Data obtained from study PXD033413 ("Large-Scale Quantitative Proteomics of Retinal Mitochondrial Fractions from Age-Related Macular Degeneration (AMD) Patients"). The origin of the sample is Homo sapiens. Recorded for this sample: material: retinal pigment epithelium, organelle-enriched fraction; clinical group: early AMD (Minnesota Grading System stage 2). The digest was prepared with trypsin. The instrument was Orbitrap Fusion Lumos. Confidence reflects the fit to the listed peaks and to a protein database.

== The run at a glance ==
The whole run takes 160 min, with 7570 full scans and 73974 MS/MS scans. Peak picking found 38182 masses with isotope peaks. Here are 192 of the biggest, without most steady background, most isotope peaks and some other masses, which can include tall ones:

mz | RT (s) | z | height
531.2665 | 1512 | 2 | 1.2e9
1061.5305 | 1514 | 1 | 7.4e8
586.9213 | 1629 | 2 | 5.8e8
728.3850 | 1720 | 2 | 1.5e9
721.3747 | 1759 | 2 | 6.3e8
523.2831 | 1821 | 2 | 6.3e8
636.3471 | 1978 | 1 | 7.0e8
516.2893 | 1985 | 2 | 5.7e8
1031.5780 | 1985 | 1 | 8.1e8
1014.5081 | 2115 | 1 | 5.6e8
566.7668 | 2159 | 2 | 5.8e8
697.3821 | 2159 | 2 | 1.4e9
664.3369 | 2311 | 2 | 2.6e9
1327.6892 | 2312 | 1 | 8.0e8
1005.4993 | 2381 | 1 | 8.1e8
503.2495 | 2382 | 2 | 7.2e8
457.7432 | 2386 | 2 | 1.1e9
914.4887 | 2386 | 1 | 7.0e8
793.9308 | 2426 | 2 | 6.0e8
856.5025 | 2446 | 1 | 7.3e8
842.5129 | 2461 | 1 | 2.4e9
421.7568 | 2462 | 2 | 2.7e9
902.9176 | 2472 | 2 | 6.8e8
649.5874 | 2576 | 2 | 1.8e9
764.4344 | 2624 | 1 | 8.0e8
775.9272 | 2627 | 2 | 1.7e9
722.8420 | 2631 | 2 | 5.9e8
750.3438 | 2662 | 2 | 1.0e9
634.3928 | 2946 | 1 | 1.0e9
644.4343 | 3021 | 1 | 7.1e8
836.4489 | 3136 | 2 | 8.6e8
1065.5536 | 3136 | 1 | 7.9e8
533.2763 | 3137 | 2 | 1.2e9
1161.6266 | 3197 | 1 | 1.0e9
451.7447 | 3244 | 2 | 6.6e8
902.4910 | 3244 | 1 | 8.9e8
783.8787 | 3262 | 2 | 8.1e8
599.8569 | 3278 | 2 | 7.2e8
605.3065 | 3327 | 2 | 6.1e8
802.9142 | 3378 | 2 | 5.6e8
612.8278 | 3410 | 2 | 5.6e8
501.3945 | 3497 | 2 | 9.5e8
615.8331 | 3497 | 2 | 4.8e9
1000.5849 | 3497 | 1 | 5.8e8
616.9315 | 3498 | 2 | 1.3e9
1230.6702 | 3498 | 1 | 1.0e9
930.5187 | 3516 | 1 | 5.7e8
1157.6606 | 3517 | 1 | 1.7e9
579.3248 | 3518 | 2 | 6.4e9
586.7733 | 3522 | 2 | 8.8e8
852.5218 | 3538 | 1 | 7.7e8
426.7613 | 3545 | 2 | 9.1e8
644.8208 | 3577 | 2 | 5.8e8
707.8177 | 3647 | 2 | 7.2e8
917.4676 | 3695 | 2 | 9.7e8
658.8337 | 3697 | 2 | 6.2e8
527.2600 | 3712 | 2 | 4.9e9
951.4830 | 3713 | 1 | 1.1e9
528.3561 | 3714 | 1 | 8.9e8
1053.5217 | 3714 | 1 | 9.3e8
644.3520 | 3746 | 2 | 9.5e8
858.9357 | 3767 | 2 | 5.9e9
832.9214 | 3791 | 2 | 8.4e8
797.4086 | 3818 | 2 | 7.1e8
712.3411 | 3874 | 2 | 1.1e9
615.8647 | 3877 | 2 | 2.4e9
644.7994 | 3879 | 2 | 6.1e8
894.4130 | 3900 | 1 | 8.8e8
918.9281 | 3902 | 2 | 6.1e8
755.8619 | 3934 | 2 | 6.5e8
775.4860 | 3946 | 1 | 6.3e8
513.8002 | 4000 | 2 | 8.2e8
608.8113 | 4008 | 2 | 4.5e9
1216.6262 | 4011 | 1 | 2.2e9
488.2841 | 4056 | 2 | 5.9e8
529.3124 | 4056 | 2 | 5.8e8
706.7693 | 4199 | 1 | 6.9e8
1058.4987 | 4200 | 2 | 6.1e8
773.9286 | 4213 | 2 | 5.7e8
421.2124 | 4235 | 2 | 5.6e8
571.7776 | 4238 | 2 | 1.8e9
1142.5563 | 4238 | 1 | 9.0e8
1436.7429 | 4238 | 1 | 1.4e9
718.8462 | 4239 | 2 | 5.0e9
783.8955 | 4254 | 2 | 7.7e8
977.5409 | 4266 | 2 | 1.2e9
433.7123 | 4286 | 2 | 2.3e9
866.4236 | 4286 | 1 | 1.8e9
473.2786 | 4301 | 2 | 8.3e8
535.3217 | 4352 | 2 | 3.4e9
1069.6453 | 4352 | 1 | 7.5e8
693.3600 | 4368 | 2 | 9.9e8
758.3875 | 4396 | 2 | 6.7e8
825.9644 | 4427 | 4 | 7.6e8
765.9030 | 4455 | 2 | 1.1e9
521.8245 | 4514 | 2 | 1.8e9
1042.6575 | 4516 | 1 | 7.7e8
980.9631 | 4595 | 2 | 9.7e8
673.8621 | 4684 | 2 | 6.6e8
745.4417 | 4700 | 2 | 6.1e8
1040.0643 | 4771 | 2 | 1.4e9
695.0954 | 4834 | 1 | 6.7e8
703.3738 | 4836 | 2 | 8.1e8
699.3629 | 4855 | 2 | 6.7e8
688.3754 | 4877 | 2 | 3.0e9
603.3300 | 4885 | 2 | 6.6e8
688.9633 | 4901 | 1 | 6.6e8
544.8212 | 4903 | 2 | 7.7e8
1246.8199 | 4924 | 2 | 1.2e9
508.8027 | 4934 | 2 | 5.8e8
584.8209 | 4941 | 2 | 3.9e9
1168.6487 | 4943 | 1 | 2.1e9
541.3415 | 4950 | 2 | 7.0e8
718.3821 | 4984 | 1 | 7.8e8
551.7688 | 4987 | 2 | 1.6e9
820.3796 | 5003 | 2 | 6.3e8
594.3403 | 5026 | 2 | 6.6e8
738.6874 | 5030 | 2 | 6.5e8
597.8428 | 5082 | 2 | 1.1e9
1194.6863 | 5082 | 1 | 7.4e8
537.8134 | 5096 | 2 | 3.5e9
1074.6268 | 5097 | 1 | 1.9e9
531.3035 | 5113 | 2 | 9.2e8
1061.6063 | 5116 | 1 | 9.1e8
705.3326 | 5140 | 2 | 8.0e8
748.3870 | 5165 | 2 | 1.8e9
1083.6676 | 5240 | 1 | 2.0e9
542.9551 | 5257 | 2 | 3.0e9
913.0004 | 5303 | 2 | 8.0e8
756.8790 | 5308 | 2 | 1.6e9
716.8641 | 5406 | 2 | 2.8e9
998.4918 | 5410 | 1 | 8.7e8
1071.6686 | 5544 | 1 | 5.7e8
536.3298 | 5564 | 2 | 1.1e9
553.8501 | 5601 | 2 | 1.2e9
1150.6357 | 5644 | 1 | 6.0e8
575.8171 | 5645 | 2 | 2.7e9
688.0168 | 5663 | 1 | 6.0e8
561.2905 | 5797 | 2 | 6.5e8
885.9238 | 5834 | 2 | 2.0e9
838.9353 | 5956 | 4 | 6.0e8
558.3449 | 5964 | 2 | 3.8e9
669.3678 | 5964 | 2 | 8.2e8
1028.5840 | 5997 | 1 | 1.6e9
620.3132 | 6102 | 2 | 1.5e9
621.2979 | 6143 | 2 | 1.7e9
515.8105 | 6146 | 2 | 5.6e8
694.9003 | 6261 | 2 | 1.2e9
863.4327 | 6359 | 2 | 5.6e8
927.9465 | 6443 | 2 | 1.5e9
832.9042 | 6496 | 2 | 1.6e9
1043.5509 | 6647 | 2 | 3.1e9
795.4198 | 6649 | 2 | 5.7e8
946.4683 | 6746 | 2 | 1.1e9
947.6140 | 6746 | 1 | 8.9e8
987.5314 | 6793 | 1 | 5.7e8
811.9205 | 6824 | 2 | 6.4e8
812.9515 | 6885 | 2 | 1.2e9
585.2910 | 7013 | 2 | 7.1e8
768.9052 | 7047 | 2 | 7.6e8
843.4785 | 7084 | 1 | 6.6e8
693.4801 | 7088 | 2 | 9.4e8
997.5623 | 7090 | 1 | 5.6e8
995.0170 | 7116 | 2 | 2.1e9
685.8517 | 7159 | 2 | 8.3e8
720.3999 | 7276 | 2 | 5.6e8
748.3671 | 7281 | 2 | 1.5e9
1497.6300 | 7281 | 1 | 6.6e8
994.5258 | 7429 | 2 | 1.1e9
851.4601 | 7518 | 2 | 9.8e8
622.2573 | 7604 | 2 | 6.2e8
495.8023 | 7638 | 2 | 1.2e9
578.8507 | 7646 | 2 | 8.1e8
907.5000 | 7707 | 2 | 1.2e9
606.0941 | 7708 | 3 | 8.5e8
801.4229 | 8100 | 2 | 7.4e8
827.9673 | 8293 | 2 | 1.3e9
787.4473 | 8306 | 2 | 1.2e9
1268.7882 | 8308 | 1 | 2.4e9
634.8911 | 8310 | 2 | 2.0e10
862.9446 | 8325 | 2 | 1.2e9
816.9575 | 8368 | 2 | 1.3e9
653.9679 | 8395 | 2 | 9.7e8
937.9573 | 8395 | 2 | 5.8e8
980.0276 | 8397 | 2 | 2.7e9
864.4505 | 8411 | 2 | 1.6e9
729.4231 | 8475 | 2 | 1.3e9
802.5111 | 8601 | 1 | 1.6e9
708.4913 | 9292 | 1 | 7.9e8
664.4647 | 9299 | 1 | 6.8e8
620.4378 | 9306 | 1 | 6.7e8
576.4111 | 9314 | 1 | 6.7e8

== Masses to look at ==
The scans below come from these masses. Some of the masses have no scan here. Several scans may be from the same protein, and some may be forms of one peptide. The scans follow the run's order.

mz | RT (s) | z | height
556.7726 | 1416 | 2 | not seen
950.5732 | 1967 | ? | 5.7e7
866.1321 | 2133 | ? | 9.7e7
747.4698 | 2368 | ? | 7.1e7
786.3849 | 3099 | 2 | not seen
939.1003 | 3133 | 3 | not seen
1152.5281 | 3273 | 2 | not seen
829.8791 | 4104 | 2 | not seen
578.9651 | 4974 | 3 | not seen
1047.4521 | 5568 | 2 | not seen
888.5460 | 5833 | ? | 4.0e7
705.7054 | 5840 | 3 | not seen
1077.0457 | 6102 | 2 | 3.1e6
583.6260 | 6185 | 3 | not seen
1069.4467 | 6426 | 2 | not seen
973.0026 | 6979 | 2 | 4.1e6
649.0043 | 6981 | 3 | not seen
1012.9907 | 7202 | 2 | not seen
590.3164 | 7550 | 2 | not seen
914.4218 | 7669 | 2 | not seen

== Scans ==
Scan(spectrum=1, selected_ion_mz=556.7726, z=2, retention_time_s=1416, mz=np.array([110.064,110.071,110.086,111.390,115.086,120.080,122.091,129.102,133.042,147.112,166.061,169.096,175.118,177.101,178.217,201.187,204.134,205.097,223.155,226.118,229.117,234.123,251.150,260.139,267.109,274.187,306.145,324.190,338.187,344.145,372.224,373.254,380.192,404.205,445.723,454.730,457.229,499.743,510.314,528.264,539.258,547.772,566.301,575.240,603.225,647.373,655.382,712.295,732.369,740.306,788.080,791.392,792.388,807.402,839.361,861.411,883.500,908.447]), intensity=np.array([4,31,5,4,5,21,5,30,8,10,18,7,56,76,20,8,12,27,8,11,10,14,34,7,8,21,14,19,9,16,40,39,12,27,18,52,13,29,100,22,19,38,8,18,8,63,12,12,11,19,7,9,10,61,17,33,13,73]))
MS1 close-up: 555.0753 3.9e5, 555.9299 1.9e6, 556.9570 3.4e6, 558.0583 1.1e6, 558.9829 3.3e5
Peak annotations:
- imm. H, 110.071
- imm. F, 120.080
- imm. C(cam), 133.042
- y1, 175.118
- a2, 177.101
- b2, 205.097
- y2, 274.187
- b3, 306.145
- y5^2, 324.190
- y3, 373.254
- y6^2, 404.205
- y7-H2O^2, 445.723
- y7^2, 454.730
- y4, 510.314
- y8^2, 528.264
- parent-H2O^2, 547.772
- y5, 647.373
- y6, 807.402
- b7, 839.361
- y7, 908.447
Potential peptides:
* GFTC(cam)HHVVR: secure
Protein: Insulin receptor (INSR, P06213)

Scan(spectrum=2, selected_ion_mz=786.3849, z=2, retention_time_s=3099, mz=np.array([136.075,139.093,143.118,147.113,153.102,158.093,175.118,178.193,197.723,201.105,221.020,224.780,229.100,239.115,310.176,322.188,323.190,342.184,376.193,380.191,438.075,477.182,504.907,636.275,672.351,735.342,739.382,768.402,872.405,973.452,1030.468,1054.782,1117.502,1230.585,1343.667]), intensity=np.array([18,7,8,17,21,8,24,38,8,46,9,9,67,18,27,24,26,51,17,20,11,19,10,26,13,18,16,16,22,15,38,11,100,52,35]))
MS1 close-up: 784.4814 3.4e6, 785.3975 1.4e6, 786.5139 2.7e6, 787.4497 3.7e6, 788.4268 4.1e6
Peak annotations:
- y1-NH3, 158.093
- y1, 175.118
- a2, 201.105
- b2, 229.100
- TH internal, 239.115
- b3, 342.184
- y4, 376.193
- y6, 636.275
- y7, 735.342
- y8, 872.405
- y9, 973.452
- y10, 1030.468
- y11, 1117.502
- y12, 1230.585
- y13, 1343.667
Potential peptides:
* PMLLSGTHVMEGSGR: secure
Protein: Plasma membrane calcium-transporting ATPase 2 (ATP2B2, Q01814) (or a close relative)

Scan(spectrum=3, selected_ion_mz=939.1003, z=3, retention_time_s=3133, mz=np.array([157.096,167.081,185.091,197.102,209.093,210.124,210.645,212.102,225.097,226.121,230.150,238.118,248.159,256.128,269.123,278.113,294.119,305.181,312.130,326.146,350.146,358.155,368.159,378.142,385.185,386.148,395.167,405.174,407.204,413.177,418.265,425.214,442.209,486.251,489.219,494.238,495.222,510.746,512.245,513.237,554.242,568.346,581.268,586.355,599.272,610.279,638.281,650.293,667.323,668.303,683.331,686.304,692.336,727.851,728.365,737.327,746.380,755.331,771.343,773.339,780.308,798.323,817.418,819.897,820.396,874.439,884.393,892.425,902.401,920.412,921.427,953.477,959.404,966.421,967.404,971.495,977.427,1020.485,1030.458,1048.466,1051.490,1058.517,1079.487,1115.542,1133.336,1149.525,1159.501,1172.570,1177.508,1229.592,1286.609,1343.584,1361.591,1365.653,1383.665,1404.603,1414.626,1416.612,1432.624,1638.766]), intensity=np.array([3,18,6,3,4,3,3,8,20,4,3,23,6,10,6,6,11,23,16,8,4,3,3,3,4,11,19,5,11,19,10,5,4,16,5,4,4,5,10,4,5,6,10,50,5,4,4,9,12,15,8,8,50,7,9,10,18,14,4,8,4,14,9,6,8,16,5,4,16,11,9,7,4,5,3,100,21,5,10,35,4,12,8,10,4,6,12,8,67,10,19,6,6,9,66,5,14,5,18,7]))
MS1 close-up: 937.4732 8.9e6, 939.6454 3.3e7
Peak annotations:
- PS-CO internal, 157.096
- PS-H2O internal, 167.081
- PS internal, 185.091
- a2, 197.102
- PGG internal, 212.102
- b2, 225.097
- y2-H2O, 230.150
- PSA-H2O internal, 238.118
- y2, 248.159
- PSA internal, 256.128
- PGGG internal, 269.123
- b3-H2O, 294.119
- y3, 305.181
- b3, 312.130
- PGGGG internal, 326.146
- PGAC(cam) internal, 386.148
- FGAE internal, 405.174
- b4-H2O, 407.204
- PGGGGS internal, 413.177
- y4, 418.265
- b4, 425.214
- C(cam)PAL internal, 442.209
- y10^2, 486.251
- b10^2, 489.219
- b5-H2O, 494.238
- b5, 512.245
- y6-H2O, 568.346
- b6-H2O, 581.268
- y6, 586.355
- b6, 599.272
- b7-H2O, 668.303
- y16-H2O^2, 683.331
- b7, 686.304
- y16^2, 692.336
- y17^2, 727.851
- y7-H2O, 728.365
- y7, 746.380
- b8-H2O, 755.331
- b8, 773.339
- y8, 817.418
- y19^2, 819.897
- y19^2 13C, 820.396
- y9, 874.439
- b9-H2O, 902.401
- b9, 920.412
- y10-H2O, 953.477
- y10, 971.495
- b10, 977.427
- b11-H2O, 1030.458
- b11, 1048.466
- y11, 1058.517
- y12, 1115.542
- b12-H2O, 1159.501
- y13, 1172.570
- b12, 1177.508
- y14, 1229.592
- y15, 1286.609
- b14-H2O, 1343.584
- b14, 1361.591
- y16-H2O, 1365.653
- y16, 1383.665
- b15-H2O, 1414.626
- b15, 1432.624
Potential peptides:
* SHSISSSSFGAEPSAPGGGGSPGAC(cam)PALGTK: secure
Protein: Reticulon-3 (RTN3, O95197)

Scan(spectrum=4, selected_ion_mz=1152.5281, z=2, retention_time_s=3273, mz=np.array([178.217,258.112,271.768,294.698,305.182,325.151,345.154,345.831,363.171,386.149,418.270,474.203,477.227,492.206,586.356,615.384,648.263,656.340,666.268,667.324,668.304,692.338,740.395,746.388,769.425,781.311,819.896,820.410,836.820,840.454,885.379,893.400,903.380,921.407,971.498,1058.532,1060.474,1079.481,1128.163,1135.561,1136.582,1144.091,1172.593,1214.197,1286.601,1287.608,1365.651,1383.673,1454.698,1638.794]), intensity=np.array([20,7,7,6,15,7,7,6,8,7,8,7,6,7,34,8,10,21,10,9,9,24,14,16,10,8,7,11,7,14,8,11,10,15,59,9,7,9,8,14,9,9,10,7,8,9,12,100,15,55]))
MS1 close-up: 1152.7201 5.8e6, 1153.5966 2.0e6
Compared with scan 3, this peptide measures about 511.24 Da lighter. The peaks in common include that scan's y4, y6, y7, y10, y11, y16, y16^2 and y19^2. Shifted by that mass: scan 3's b12 to 666.268 (b7 here), b15 to 921.407 (b10 here).
Peak annotations:
- y3, 305.182
- PGAC(cam) internal, 386.149
- y4, 418.270
- y6, 586.356
- b7-H2O, 648.263
- b7, 666.268
- y16^2, 692.338
- y7, 746.388
- y19^2, 819.896
- a10, 893.400
- b10-H2O, 903.380
- b10, 921.407
- y10, 971.498
- y11, 1058.532
- y16-H2O, 1365.651
- y16, 1383.673
- y17, 1454.698
- y19, 1638.794
Potential peptides:
* SSSFGAEPSAPGGGGSPGAC(cam)PALGTK: probable
Protein: Reticulon-3 (RTN3, O95197)

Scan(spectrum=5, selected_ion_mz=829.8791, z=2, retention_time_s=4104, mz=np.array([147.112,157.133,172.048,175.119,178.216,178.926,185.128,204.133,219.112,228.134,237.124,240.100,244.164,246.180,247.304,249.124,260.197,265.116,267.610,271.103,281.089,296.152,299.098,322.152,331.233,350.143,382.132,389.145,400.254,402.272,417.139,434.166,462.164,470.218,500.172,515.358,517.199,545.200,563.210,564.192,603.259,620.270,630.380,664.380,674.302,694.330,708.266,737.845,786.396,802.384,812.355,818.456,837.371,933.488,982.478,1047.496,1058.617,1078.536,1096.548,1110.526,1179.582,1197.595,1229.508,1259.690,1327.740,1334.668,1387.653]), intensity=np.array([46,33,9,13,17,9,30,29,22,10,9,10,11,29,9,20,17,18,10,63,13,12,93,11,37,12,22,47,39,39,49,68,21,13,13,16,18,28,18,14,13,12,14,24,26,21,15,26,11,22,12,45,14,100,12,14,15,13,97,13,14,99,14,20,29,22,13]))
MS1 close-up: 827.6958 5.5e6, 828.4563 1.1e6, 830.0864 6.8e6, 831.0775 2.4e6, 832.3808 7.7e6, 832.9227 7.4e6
Peak annotations:
- y1, 147.112
- LA-CO internal, 157.133
- LA internal, 185.128
- YT-CO internal, 237.124
- y2, 260.197
- YT internal, 265.116
- a4, 271.103
- b4-H2O, 281.089
- b4, 299.098
- y3, 331.233
- y4, 402.272
- a5, 434.166
- b5, 462.164
- y5, 515.358
- b6-H2O, 545.200
- b6, 563.210
- y6, 630.380
- b7-H2O, 708.266
- y14^2, 737.845
- y8, 818.456
- y9, 933.488
- y10-H2O, 1078.536
- y10, 1096.548
- y11-H2O, 1179.582
- y11, 1197.595
Potential peptides:
* SD(-h2o)GGYTYDTSDLAAIK: favoured
* S(-h2o)DGGYTYDTSDLAAIK: outside chance
Protein: Arginine--tRNA ligase, cytoplasmic (RARS1, P54136)

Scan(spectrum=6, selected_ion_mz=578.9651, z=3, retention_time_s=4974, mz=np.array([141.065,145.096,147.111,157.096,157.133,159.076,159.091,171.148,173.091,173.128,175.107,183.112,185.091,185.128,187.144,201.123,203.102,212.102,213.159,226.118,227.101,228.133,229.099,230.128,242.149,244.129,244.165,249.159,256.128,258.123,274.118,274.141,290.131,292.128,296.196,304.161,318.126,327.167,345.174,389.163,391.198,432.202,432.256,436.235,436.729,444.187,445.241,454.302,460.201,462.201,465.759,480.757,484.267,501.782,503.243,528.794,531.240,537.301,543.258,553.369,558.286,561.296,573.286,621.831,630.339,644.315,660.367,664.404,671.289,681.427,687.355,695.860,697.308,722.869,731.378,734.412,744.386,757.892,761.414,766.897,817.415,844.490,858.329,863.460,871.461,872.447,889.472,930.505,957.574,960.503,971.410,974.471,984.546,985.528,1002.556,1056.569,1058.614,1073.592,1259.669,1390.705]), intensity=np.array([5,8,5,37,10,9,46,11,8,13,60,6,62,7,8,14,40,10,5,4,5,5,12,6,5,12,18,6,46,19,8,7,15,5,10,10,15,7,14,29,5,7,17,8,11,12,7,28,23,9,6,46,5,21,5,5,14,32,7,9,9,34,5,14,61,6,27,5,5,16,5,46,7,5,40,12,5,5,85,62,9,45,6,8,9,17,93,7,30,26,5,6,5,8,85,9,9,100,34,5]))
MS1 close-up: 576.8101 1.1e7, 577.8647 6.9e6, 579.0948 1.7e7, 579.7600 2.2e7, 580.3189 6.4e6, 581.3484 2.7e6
Peak annotations:
- TA-CO internal, 145.096
- AL-CO internal, 157.133
- imm. W, 159.091
- TA internal, 173.091
- TV-CO internal, 173.128
- a2, 175.107
- TV-H2O internal, 183.112
- b2-H2O, 185.091
- AL internal, 185.128
- TV internal, 201.123
- b2, 203.102
- TAA-H2O internal, 226.118
- WA-CO internal, 230.128
- LQ internal, 242.149
- TAA internal, 244.129
- b3-H2O, 256.128
- WA internal, 258.123
- b3, 274.141
- MW-CO internal, 290.131
- y2, 304.161
- MW internal, 318.126
- b4-H2O, 327.167
- b4, 345.174
- AMW internal, 389.163
- y3, 432.256
- y7-H2O^2, 436.235
- y7-NH3^2, 436.729
- y7^2, 445.241
- AAMW internal, 460.201
- y8^2, 501.782
- y9^2, 537.301
- y4, 561.296
- parent-NH3^3, 573.286
- y10-NH3^2, 621.831
- y10^2, 630.339
- y5, 660.367
- y11^2, 695.860
- y12-NH3^2, 722.869
- y12^2, 731.378
- y6-NH3, 744.386
- y13-H2O^2, 757.892
- y6, 761.414
- y13^2, 766.897
- y14^2, 817.415
- y7-H2O, 871.461
- y7-NH3, 872.447
- y7, 889.472
- b9, 974.471
- y8-H2O, 984.546
- y8-NH3, 985.528
- y8, 1002.556
- y9-NH3, 1056.569
- y9, 1073.592
- y10, 1259.669
- y11, 1390.705
Potential peptides:
* TTAAMWALQTVEKER: secure
Protein: Transmembrane protein 205 (TMEM205, Q6UW68)

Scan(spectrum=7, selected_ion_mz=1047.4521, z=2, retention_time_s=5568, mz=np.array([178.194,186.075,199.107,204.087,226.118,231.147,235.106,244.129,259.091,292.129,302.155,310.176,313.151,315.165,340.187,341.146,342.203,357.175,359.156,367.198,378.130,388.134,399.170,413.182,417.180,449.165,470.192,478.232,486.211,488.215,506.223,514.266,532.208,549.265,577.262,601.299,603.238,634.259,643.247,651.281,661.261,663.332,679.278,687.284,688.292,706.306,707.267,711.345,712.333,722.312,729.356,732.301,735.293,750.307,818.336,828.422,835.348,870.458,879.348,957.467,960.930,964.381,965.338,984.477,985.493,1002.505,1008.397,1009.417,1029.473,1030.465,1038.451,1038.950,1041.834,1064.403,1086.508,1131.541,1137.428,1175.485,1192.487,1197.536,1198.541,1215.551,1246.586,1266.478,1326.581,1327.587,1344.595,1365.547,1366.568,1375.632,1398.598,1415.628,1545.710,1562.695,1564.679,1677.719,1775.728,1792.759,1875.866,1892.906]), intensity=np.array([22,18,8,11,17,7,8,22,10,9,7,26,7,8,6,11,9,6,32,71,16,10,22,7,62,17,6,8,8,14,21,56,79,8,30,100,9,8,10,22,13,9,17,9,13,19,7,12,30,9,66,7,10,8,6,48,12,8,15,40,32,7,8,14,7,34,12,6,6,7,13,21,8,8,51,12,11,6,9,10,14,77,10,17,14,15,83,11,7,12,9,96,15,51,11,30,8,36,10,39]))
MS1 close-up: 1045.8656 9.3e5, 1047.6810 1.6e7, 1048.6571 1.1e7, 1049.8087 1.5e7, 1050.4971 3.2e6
Peak annotations:
- SF internal, 235.106
- KD internal, 244.129
- EE internal, 259.091
- SFG internal, 292.129
- b2, 302.155
- y2, 310.176
- VQS internal, 315.165
- EVQ internal, 357.175
- KDD internal, 359.156
- y3, 367.198
- DDF internal, 378.130
- EEE internal, 388.134
- b3-H2O, 399.170
- b3, 417.180
- DDFA internal, 449.165
- KDDF internal, 506.223
- y4, 514.266
- b4, 532.208
- y5, 601.299
- a5, 651.281
- b5-H2O, 661.261
- b5, 679.278
- y6-H2O, 711.345
- y6-NH3, 712.333
- y6, 729.356
- b6-H2O, 732.301
- b6, 750.307
- y7, 828.422
- b7, 879.348
- y8, 957.467
- y16^2, 960.930
- b8, 1008.397
- parent-H2O^2, 1038.451
- parent-NH3^2, 1038.950
- y9, 1086.508
- b9, 1137.428
- y10-H2O, 1197.536
- y10-NH3, 1198.541
- y10, 1215.551
- b10, 1266.478
- y11-H2O, 1326.581
- y11-NH3, 1327.587
- y11, 1344.595
- b11, 1365.547
- y12-NH3, 1398.598
- y12, 1415.628
- y13, 1562.695
- y14, 1677.719
- y15-NH3, 1775.728
- y15, 1792.759
Potential peptides:
* (ac)-MKDDFAEEEEVQSFGYK: secure
Protein: Collectin-12 (COLEC12, Q5KU26)

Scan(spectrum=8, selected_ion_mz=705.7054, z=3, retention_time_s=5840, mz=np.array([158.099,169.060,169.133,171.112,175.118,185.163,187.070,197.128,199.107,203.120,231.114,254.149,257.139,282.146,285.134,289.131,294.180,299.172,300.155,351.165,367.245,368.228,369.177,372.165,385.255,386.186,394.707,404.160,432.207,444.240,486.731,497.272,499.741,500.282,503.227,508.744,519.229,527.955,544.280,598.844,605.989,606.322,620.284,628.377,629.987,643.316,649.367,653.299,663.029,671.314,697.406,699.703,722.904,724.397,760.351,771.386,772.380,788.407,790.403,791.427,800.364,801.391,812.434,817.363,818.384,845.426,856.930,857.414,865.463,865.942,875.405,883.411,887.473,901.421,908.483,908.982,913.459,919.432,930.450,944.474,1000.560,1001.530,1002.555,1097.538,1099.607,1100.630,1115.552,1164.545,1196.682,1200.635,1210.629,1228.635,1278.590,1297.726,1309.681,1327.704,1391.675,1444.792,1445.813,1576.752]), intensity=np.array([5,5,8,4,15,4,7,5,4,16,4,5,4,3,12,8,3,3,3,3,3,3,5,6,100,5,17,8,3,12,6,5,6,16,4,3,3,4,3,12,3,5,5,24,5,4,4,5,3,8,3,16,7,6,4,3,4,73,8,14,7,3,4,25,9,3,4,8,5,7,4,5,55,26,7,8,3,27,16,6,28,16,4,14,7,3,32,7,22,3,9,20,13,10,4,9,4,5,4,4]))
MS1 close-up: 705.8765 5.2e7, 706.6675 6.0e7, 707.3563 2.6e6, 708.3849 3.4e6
Peak annotations:
- b2-H2O, 169.060
- PV-CO internal, 169.133
- GI internal, 171.112
- y1, 175.118
- b2, 187.070
- PV internal, 197.128
- TP internal, 199.107
- FH-CO internal, 257.139
- b3-H2O, 282.146
- FH internal, 285.134
- C(cam)K internal, 289.131
- b3, 300.155
- y3-H2O, 367.245
- y3-NH3, 368.228
- b4-H2O, 369.177
- SFH internal, 372.165
- y3, 385.255
- y6^2, 394.707
- C(cam)KD internal, 404.160
- y7^2, 444.240
- b9-H2O^2, 499.741
- y4, 500.282
- VC(cam)KD internal, 503.227
- b9^2, 508.744
- y10^2, 598.844
- y15^3, 605.989
- y15^3 13C, 606.322
- y5, 628.377
- a6, 643.316
- y11^2, 649.367
- b6-H2O, 653.299
- b6, 671.314
- PVLVC(cam)K internal, 697.406
- parent-H2O^3, 699.703
- y12^2, 722.904
- y6-NH3, 771.386
- y6, 788.407
- y13^2, 791.427
- b7-H2O, 800.364
- b7, 818.384
- b15-H2O^2, 856.930
- b15-NH3^2, 857.414
- b15^2, 865.942
- y7, 887.473
- b8-H2O, 901.421
- y15^2, 908.483
- y15^2 13C, 908.982
- b8, 919.432
- y8, 1000.560
- b10-H2O, 1097.538
- b10, 1115.552
- y10, 1196.682
- a11, 1200.635
- b11-H2O, 1210.629
- b11, 1228.635
- y11, 1297.726
- b12-H2O, 1309.681
- b12, 1327.704
- y12, 1444.792
Potential peptides:
* EGISFHFTPVLVC(cam)KDPIR: secure
Protein: ADP-dependent glucokinase (ADPGK, Q9BRR6)

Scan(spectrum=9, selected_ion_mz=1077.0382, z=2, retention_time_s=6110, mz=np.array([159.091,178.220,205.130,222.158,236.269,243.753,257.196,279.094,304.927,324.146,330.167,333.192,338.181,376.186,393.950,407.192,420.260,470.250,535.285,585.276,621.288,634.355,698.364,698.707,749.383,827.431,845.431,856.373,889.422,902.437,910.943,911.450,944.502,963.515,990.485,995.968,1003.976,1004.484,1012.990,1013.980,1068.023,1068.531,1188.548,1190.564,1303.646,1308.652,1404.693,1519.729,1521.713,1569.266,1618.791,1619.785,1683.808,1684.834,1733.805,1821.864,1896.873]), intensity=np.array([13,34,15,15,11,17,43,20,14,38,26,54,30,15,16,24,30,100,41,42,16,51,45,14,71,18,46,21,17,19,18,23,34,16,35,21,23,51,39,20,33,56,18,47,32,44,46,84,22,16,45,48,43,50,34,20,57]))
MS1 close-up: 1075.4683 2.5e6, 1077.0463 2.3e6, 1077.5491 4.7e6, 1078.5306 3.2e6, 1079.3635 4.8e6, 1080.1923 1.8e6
Peak annotations:
- imm. W, 159.091
- b2, 257.196
- HW internal, 324.146
- DTL internal, 330.167
- y2, 333.192
- FLD internal, 376.186
- KYD internal, 407.192
- b3, 420.260
- y3, 470.250
- b4, 535.285
- y4, 585.276
- b5, 634.355
- y5, 698.364
- b6, 749.383
- y6, 845.431
- b15-NH3^2, 902.437
- b15^2, 910.943
- b15^2 13C, 911.450
- y7, 944.502
- b8, 963.515
- b16^2, 1003.976
- y16-NH3^2, 1004.484
- y16^2, 1012.990
- parent-H2O^2, 1068.023
- parent-NH3^2, 1068.531
- y9, 1190.564
- y10, 1303.646
- b11, 1308.652
- y11, 1404.693
- y12, 1519.729
- y13, 1618.791
- y13 13C, 1619.785
- b14, 1683.808
- y14, 1733.805
- y15, 1896.873
Potential peptides:
* KKYDVDTLDMVFLDHWK: secure
Protein: Catechol O-methyltransferase (COMT, P21964)

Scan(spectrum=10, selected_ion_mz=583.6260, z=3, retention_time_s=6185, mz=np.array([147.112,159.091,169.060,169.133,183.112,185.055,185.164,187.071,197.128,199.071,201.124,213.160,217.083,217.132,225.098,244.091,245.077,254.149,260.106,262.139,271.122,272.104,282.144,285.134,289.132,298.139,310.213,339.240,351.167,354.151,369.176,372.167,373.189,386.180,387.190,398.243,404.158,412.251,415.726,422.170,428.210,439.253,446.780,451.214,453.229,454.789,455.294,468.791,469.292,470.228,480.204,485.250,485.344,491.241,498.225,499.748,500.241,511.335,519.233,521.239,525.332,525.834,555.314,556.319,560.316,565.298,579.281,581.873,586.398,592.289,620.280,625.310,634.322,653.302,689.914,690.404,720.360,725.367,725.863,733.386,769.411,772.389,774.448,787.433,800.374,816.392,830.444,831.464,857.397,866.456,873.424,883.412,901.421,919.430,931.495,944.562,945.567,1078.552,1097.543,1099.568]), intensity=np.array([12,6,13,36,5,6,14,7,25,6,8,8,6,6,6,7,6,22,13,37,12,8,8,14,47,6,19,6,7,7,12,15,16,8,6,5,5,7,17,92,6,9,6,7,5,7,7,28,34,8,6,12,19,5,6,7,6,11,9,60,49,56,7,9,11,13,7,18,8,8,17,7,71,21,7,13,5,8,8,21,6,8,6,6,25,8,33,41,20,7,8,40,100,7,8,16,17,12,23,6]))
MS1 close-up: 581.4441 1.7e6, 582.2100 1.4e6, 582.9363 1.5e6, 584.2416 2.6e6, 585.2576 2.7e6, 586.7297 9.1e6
Against scan 8, the neutral mass is about 366.24 Da lighter. Shared peaks include scan 8's b2 and b8. Moved by the same mass: scan 8's y5 to 262.139 (y2 here), y6 to 422.170 (y3 here), y7 to 521.239 (y4 here), y8 to 634.322 (y5 here), y10 to 830.444 (y7 here).
Peak annotations:
- b2-H2O, 169.060
- b2, 187.071
- y2, 262.139
- b3-H2O, 282.144
- PVL internal, 310.213
- b4-H2O, 369.176
- SFH internal, 372.167
- LVC(cam) internal, 373.189
- HFT internal, 386.180
- b4, 387.190
- y3-H2O, 404.158
- y7^2, 415.726
- y3, 422.170
- b8-H2O^2, 451.214
- ISFH internal, 485.250
- SFHF internal, 519.233
- y4, 521.239
- y5, 634.322
- b6-H2O, 653.302
- y12^2, 725.367
- y12^2 13C, 725.863
- y6, 733.386
- b7-H2O, 800.374
- y7, 830.444
- b8-H2O, 901.421
- b8, 919.430
- y8, 931.495
- y9, 1078.552
- b10-H2O, 1097.543
Potential peptides:
* EGISFHFTPVLVC(cam)KD: secure
Protein: ADP-dependent glucokinase (ADPGK, Q9BRR6)

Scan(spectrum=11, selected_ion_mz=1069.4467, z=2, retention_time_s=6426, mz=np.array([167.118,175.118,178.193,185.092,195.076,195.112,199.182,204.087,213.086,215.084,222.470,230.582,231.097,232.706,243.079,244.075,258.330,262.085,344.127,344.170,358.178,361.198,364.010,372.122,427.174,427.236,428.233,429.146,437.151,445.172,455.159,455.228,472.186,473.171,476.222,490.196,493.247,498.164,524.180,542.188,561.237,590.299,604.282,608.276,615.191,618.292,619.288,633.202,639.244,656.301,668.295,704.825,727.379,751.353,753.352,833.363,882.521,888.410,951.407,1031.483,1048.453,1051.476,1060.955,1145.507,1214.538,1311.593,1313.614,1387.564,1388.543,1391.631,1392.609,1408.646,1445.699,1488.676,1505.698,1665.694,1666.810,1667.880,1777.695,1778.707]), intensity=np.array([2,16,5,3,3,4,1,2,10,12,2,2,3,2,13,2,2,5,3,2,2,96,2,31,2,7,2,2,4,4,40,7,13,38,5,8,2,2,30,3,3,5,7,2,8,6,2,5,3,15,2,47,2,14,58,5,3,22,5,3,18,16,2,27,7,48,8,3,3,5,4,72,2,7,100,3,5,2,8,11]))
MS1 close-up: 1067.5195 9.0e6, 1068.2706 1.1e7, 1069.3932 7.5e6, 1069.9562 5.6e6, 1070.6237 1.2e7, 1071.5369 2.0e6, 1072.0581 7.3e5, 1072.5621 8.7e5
Peak annotations:
- PP-CO internal, 167.118
- y1, 175.118
- PP internal, 195.112
- ET-H2O internal, 213.086
- a2, 215.084
- ET internal, 231.097
- b2, 243.079
- TC(cam)-H2O internal, 244.075
- TC(cam) internal, 262.085
- a3, 344.127
- y2-NH3, 344.170
- PPY internal, 358.178
- y2, 361.198
- b3, 372.122
- a4, 445.172
- b4-H2O, 455.159
- PPPY internal, 455.228
- b4, 473.171
- y3, 476.222
- VETC(cam) internal, 490.196
- y4, 604.282
- b5-H2O, 615.191
- PPPYY internal, 618.292
- b5, 633.202
- y9^2, 656.301
- y10^2, 704.825
- y5, 751.353
- y11^2, 753.352
- y12^2, 833.363
- y6, 888.410
- y7, 1051.476
- y8, 1214.538
- y9, 1311.593
- y10, 1408.646
- y11-NH3, 1488.676
- y11, 1505.698
- b14, 1777.695
- b14 13C, 1778.707
Potential peptides:
* C(pyrocam)VETC(cam)PPPYYHFQDWR: favoured
Protein: Insulin receptor (INSR, P06213), if the peptide is right

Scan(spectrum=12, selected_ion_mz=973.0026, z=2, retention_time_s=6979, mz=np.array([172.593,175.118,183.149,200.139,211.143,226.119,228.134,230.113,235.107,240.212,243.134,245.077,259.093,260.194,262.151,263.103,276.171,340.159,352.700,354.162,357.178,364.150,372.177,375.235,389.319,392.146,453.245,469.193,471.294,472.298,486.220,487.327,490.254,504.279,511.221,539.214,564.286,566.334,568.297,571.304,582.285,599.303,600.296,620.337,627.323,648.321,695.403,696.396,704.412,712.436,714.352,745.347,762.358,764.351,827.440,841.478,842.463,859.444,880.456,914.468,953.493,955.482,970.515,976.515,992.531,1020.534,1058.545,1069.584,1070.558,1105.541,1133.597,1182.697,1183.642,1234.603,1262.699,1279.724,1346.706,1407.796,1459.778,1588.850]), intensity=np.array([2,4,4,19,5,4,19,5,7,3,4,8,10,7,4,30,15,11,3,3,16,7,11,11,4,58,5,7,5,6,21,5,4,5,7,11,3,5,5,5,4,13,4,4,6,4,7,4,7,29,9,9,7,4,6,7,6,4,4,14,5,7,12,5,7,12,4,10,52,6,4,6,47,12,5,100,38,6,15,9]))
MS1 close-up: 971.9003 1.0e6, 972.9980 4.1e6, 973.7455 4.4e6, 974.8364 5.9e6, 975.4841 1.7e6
Peak annotations:
- y1, 175.118
- a2, 200.139
- b2, 228.134
- y2, 262.151
- b3, 357.178
- LEE internal, 372.177
- y3, 375.235
- b4-NH3, 469.193
- b4, 486.220
- a5, 571.304
- b5, 599.303
- y5, 627.323
- y6, 714.352
- b6-NH3, 745.347
- y7, 827.440
- y15^2, 859.444
- y8, 914.468
- y10, 1070.558
- y11, 1183.642
- y12, 1346.706
- y13, 1459.778
Potential peptides:
* NLEELYLVGSLSHDISR: secure
Protein: Volume-regulated anion channel subunit LRRC8C (LRRC8C, Q8TDW0)

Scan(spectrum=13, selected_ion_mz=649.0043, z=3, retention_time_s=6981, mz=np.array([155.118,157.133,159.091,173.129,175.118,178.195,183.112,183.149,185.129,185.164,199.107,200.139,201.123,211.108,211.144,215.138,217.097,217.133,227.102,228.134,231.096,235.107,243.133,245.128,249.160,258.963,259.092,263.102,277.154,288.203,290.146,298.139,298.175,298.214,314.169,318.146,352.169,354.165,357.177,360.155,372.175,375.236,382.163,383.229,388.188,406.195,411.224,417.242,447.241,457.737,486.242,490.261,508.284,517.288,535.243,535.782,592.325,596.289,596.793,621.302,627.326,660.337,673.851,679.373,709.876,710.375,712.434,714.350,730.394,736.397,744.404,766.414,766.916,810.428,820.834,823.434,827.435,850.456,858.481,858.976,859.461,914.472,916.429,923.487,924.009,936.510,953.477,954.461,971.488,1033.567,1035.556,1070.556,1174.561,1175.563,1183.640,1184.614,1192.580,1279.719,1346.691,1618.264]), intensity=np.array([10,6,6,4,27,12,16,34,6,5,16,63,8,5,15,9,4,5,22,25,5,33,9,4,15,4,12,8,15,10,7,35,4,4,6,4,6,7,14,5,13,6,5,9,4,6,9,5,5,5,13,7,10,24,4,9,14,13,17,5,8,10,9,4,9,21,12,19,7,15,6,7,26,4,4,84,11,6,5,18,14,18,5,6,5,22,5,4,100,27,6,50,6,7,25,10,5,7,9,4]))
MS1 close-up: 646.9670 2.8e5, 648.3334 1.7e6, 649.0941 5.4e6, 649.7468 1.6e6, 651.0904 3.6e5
The same neutral mass as scan 12, in a different charge state and at about the same time. Recurring here: that scan's y3, y5, y6, y7, y8, y10, y11 and y12.
Peak annotations:
- y1, 175.118
- a2, 200.139
- b2-NH3, 211.108
- b2, 228.134
- LEE-H2O internal, 354.165
- b3, 357.177
- LEE internal, 372.175
- y3, 375.236
- ELY-H2O internal, 388.188
- ELY internal, 406.195
- y8^2, 457.737
- y9^2, 486.242
- y4, 490.261
- y10^2, 535.782
- y11^2, 592.325
- y5, 627.326
- y12^2, 673.851
- y6, 714.350
- y13^2, 730.394
- y7, 827.435
- y8, 914.472
- y9-H2O, 953.477
- y9-NH3, 954.461
- y9, 971.488
- y10, 1070.556
- y11, 1183.640
- y12, 1346.691
Potential peptides:
* NLEELYLVGSLSHDISR: secure
Protein: Volume-regulated anion channel subunit LRRC8C (LRRC8C, Q8TDW0)

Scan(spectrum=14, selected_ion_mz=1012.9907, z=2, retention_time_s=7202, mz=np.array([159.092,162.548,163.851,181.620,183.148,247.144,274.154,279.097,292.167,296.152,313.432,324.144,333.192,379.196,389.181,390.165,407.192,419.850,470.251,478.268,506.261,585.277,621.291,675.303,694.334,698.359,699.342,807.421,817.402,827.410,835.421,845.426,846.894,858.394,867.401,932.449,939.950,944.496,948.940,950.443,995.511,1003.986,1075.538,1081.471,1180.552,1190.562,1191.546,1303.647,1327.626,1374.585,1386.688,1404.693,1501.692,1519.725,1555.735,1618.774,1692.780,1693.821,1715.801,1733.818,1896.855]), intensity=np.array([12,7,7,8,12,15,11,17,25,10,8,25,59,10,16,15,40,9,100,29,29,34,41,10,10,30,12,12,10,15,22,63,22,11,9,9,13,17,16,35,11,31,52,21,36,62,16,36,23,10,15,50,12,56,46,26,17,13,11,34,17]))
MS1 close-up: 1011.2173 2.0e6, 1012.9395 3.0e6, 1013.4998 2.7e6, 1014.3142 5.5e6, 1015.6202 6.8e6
Relative to scan 9, the neutral mass is about 128.09 Da lighter. The peaks in common include scan 9's y7, y9, y10, y11, y12, y13, y14 and y15. Shifted by that mass: that scan's b3 to 292.167 (b2 here), b4 to 407.192 (b3 here), b5 to 506.261 (b4 here), b6 to 621.291 (b5 here), b8 to 835.421 (b7 here).
Peak annotations:
- imm. W, 159.092
- VF internal, 247.144
- b2-H2O, 274.154
- YD internal, 279.097
- b2, 292.167
- HW-CO internal, 296.152
- HW internal, 324.144
- y2, 333.192
- a3, 379.196
- b3-H2O, 389.181
- b3-NH3, 390.165
- b3, 407.192
- y3, 470.251
- a4, 478.268
- b4, 506.261
- y4, 585.277
- b5, 621.291
- y11-NH3^2, 694.334
- y5, 698.359
- a7, 807.421
- b7-H2O, 817.402
- y6-H2O, 827.410
- b7, 835.421
- y6, 845.426
- b14^2, 846.894
- y14-H2O^2, 858.394
- y14^2, 867.401
- b8-H2O, 932.449
- b15^2, 939.950
- y7, 944.496
- y15^2, 948.940
- b8, 950.443
- parent-H2O^2, 1003.986
- y8, 1075.538
- b9, 1081.471
- b10, 1180.552
- y9, 1190.562
- y10, 1303.647
- b11, 1327.626
- y11-H2O, 1386.688
- y11, 1404.693
- y12-H2O, 1501.692
- y12, 1519.725
- b13, 1555.735
- y13, 1618.774
- b14, 1692.780
- y14-H2O, 1715.801
- y14, 1733.818
- y15, 1896.855
Potential peptides:
* KYDVDTLDMVFLDHWK: secure
Protein: Catechol O-methyltransferase (COMT, P21964)

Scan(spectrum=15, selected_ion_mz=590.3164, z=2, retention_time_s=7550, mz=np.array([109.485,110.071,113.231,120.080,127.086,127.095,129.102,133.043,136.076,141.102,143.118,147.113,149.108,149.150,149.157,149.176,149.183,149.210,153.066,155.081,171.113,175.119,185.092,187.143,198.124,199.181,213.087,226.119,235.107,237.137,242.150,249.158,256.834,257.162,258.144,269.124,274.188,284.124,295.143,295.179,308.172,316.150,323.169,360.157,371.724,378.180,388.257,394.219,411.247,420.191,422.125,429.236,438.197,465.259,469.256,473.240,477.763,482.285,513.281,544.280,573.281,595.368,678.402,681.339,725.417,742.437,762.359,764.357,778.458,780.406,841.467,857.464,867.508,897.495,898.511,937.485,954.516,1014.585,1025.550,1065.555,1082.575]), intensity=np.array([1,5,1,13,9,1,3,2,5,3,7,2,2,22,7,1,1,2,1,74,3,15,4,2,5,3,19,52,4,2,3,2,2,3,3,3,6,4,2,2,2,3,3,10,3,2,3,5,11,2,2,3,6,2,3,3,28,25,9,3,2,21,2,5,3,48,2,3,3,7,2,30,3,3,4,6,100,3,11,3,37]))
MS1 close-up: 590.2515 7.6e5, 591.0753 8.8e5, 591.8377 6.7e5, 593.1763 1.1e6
Peak annotations:
- imm. H, 110.071
- imm. F, 120.080
- a2, 127.086
- b2, 155.081
- y1, 175.119
- PD-CO internal, 185.092
- a3, 198.124
- PD internal, 213.087
- b3, 226.119
- HV internal, 237.137
- y2-NH3, 257.162
- y2, 274.188
- APD internal, 284.124
- a4, 295.179
- AHV internal, 308.172
- b4, 323.169
- PDF internal, 360.157
- y6^2, 371.724
- y3-NH3, 394.219
- y3, 411.247
- b5-H2O, 420.191
- y7^2, 429.236
- b5, 438.197
- y4-NH3, 465.259
- FLAH internal, 469.256
- PDFL internal, 473.240
- y8^2, 477.763
- y4, 482.285
- y9^2, 513.281
- PDFLA internal, 544.280
- y5, 595.368
- PDFLAH internal, 681.339
- y6-NH3, 725.417
- y6, 742.437
- y7, 857.464
- y8-NH3, 937.485
- y8, 954.516
- y9, 1025.550
- y10-NH3, 1065.555
- y10, 1082.575
Potential peptides:
* PGAPDFLAHVR: secure
Protein: Catechol O-methyltransferase (COMT, P21964)

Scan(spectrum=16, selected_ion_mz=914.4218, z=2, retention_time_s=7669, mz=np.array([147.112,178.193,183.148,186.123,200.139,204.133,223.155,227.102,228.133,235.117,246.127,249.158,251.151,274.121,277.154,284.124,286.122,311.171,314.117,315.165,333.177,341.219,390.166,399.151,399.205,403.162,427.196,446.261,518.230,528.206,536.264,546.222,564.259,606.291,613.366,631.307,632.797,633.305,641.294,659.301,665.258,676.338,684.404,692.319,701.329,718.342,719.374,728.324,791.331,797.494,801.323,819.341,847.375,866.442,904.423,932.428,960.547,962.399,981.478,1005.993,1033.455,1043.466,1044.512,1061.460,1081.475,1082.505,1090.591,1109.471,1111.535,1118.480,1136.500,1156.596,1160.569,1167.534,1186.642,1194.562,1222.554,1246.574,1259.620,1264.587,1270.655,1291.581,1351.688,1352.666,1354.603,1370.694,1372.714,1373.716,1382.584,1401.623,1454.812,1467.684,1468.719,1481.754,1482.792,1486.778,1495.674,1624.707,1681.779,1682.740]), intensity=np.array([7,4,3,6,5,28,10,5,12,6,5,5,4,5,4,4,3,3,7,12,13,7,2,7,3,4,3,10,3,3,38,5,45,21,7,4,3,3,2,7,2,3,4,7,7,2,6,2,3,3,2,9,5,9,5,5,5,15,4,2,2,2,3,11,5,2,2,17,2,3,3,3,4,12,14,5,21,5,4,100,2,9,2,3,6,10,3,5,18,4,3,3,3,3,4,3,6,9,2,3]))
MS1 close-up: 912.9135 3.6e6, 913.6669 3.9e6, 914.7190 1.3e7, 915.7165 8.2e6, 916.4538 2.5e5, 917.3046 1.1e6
Peak annotations:
- y1, 147.112
- y2-H2O, 186.123
- y2, 204.133
- IH-CO internal, 223.155
- HP internal, 235.117
- LC(cam)-CO internal, 246.127
- IH internal, 251.151
- LC(cam) internal, 274.121
- PGE internal, 284.124
- a3, 286.122
- b3, 314.117
- y3-H2O, 315.165
- y3, 333.177
- PGED internal, 399.151
- a4, 399.205
- C(cam)LE internal, 403.162
- b4, 427.196
- y4, 446.261
- a5, 536.264
- PGEDF internal, 546.222
- b5, 564.259
- y5, 606.291
- y11^2, 632.797
- PGEDFL internal, 659.301
- y12-H2O^2, 692.319
- y12^2, 701.329
- y6, 719.374
- b8, 847.375
- y7, 866.442
- b9, 962.399
- y8, 981.478
- a10, 1081.475
- b10, 1109.471
- y10, 1167.534
- a11, 1194.562
- b11, 1222.554
- y11-H2O, 1246.574
- y11, 1264.587
- b12, 1382.584
- b13, 1495.674
- b14, 1624.707
Potential peptides:
* C(pyrocam)GIIHPGEDFLC(cam)LEGK: favoured
* C(pyrocam)GILHPGEDFLC(cam)LEGK: outside chance
Protein: Plasma membrane calcium-transporting ATPase 2 (ATP2B2, Q01814) (or a close relative), if the peptide is right

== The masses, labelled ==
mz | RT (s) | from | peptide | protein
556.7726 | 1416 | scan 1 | GFTC(cam)HHVVR | INSR
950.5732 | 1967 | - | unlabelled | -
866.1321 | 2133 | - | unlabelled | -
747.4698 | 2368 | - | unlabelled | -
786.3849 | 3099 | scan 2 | PMLLSGTHVMEGSGR | ATP2B2 (or a close relative)
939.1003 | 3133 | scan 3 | SHSISSSSFGAEPSAPGGGGSPGAC(cam)PALGTK | RTN3
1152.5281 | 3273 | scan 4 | SSSFGAEPSAPGGGGSPGAC(cam)PALGTK | RTN3
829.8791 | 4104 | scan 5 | SD(-h2o)GGYTYDTSDLAAIK (site uncertain) | RARS1
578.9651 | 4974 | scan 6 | TTAAMWALQTVEKER | TMEM205
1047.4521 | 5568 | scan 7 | (ac)-MKDDFAEEEEVQSFGYK | COLEC12
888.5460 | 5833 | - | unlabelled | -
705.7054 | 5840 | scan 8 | EGISFHFTPVLVC(cam)KDPIR | ADPGK
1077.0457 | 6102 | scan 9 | KKYDVDTLDMVFLDHWK | COMT
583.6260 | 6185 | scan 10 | EGISFHFTPVLVC(cam)KD | ADPGK
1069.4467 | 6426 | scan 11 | C(pyrocam)VETC(cam)PPPYYHFQDWR (uncertain) | INSR, if the peptide is right
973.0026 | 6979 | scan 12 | NLEELYLVGSLSHDISR | LRRC8C
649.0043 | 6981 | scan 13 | NLEELYLVGSLSHDISR | LRRC8C
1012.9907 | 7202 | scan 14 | KYDVDTLDMVFLDHWK | COMT
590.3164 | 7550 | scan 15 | PGAPDFLAHVR | COMT
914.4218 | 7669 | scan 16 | C(pyrocam)GIIHPGEDFLC(cam)LEGK (uncertain) | ATP2B2 (or a close relative), if the peptide is right

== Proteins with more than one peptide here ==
- Scans 3 and 4: 2 peptides of Reticulon-3 (RTN3, O95197). These scans cover residues 10-40 of its 1032 residues.
- Scans 8 and 10: 2 peptides of ADP-dependent glucokinase (ADPGK, Q9BRR6). These scans cover residues 458-475 of its 497 residues.
- Scans 9, 14 and 15: 3 peptides of Catechol O-methyltransferase (COMT, P21964). These scans cover residues 178-194 and 224-234 of its 271 residues.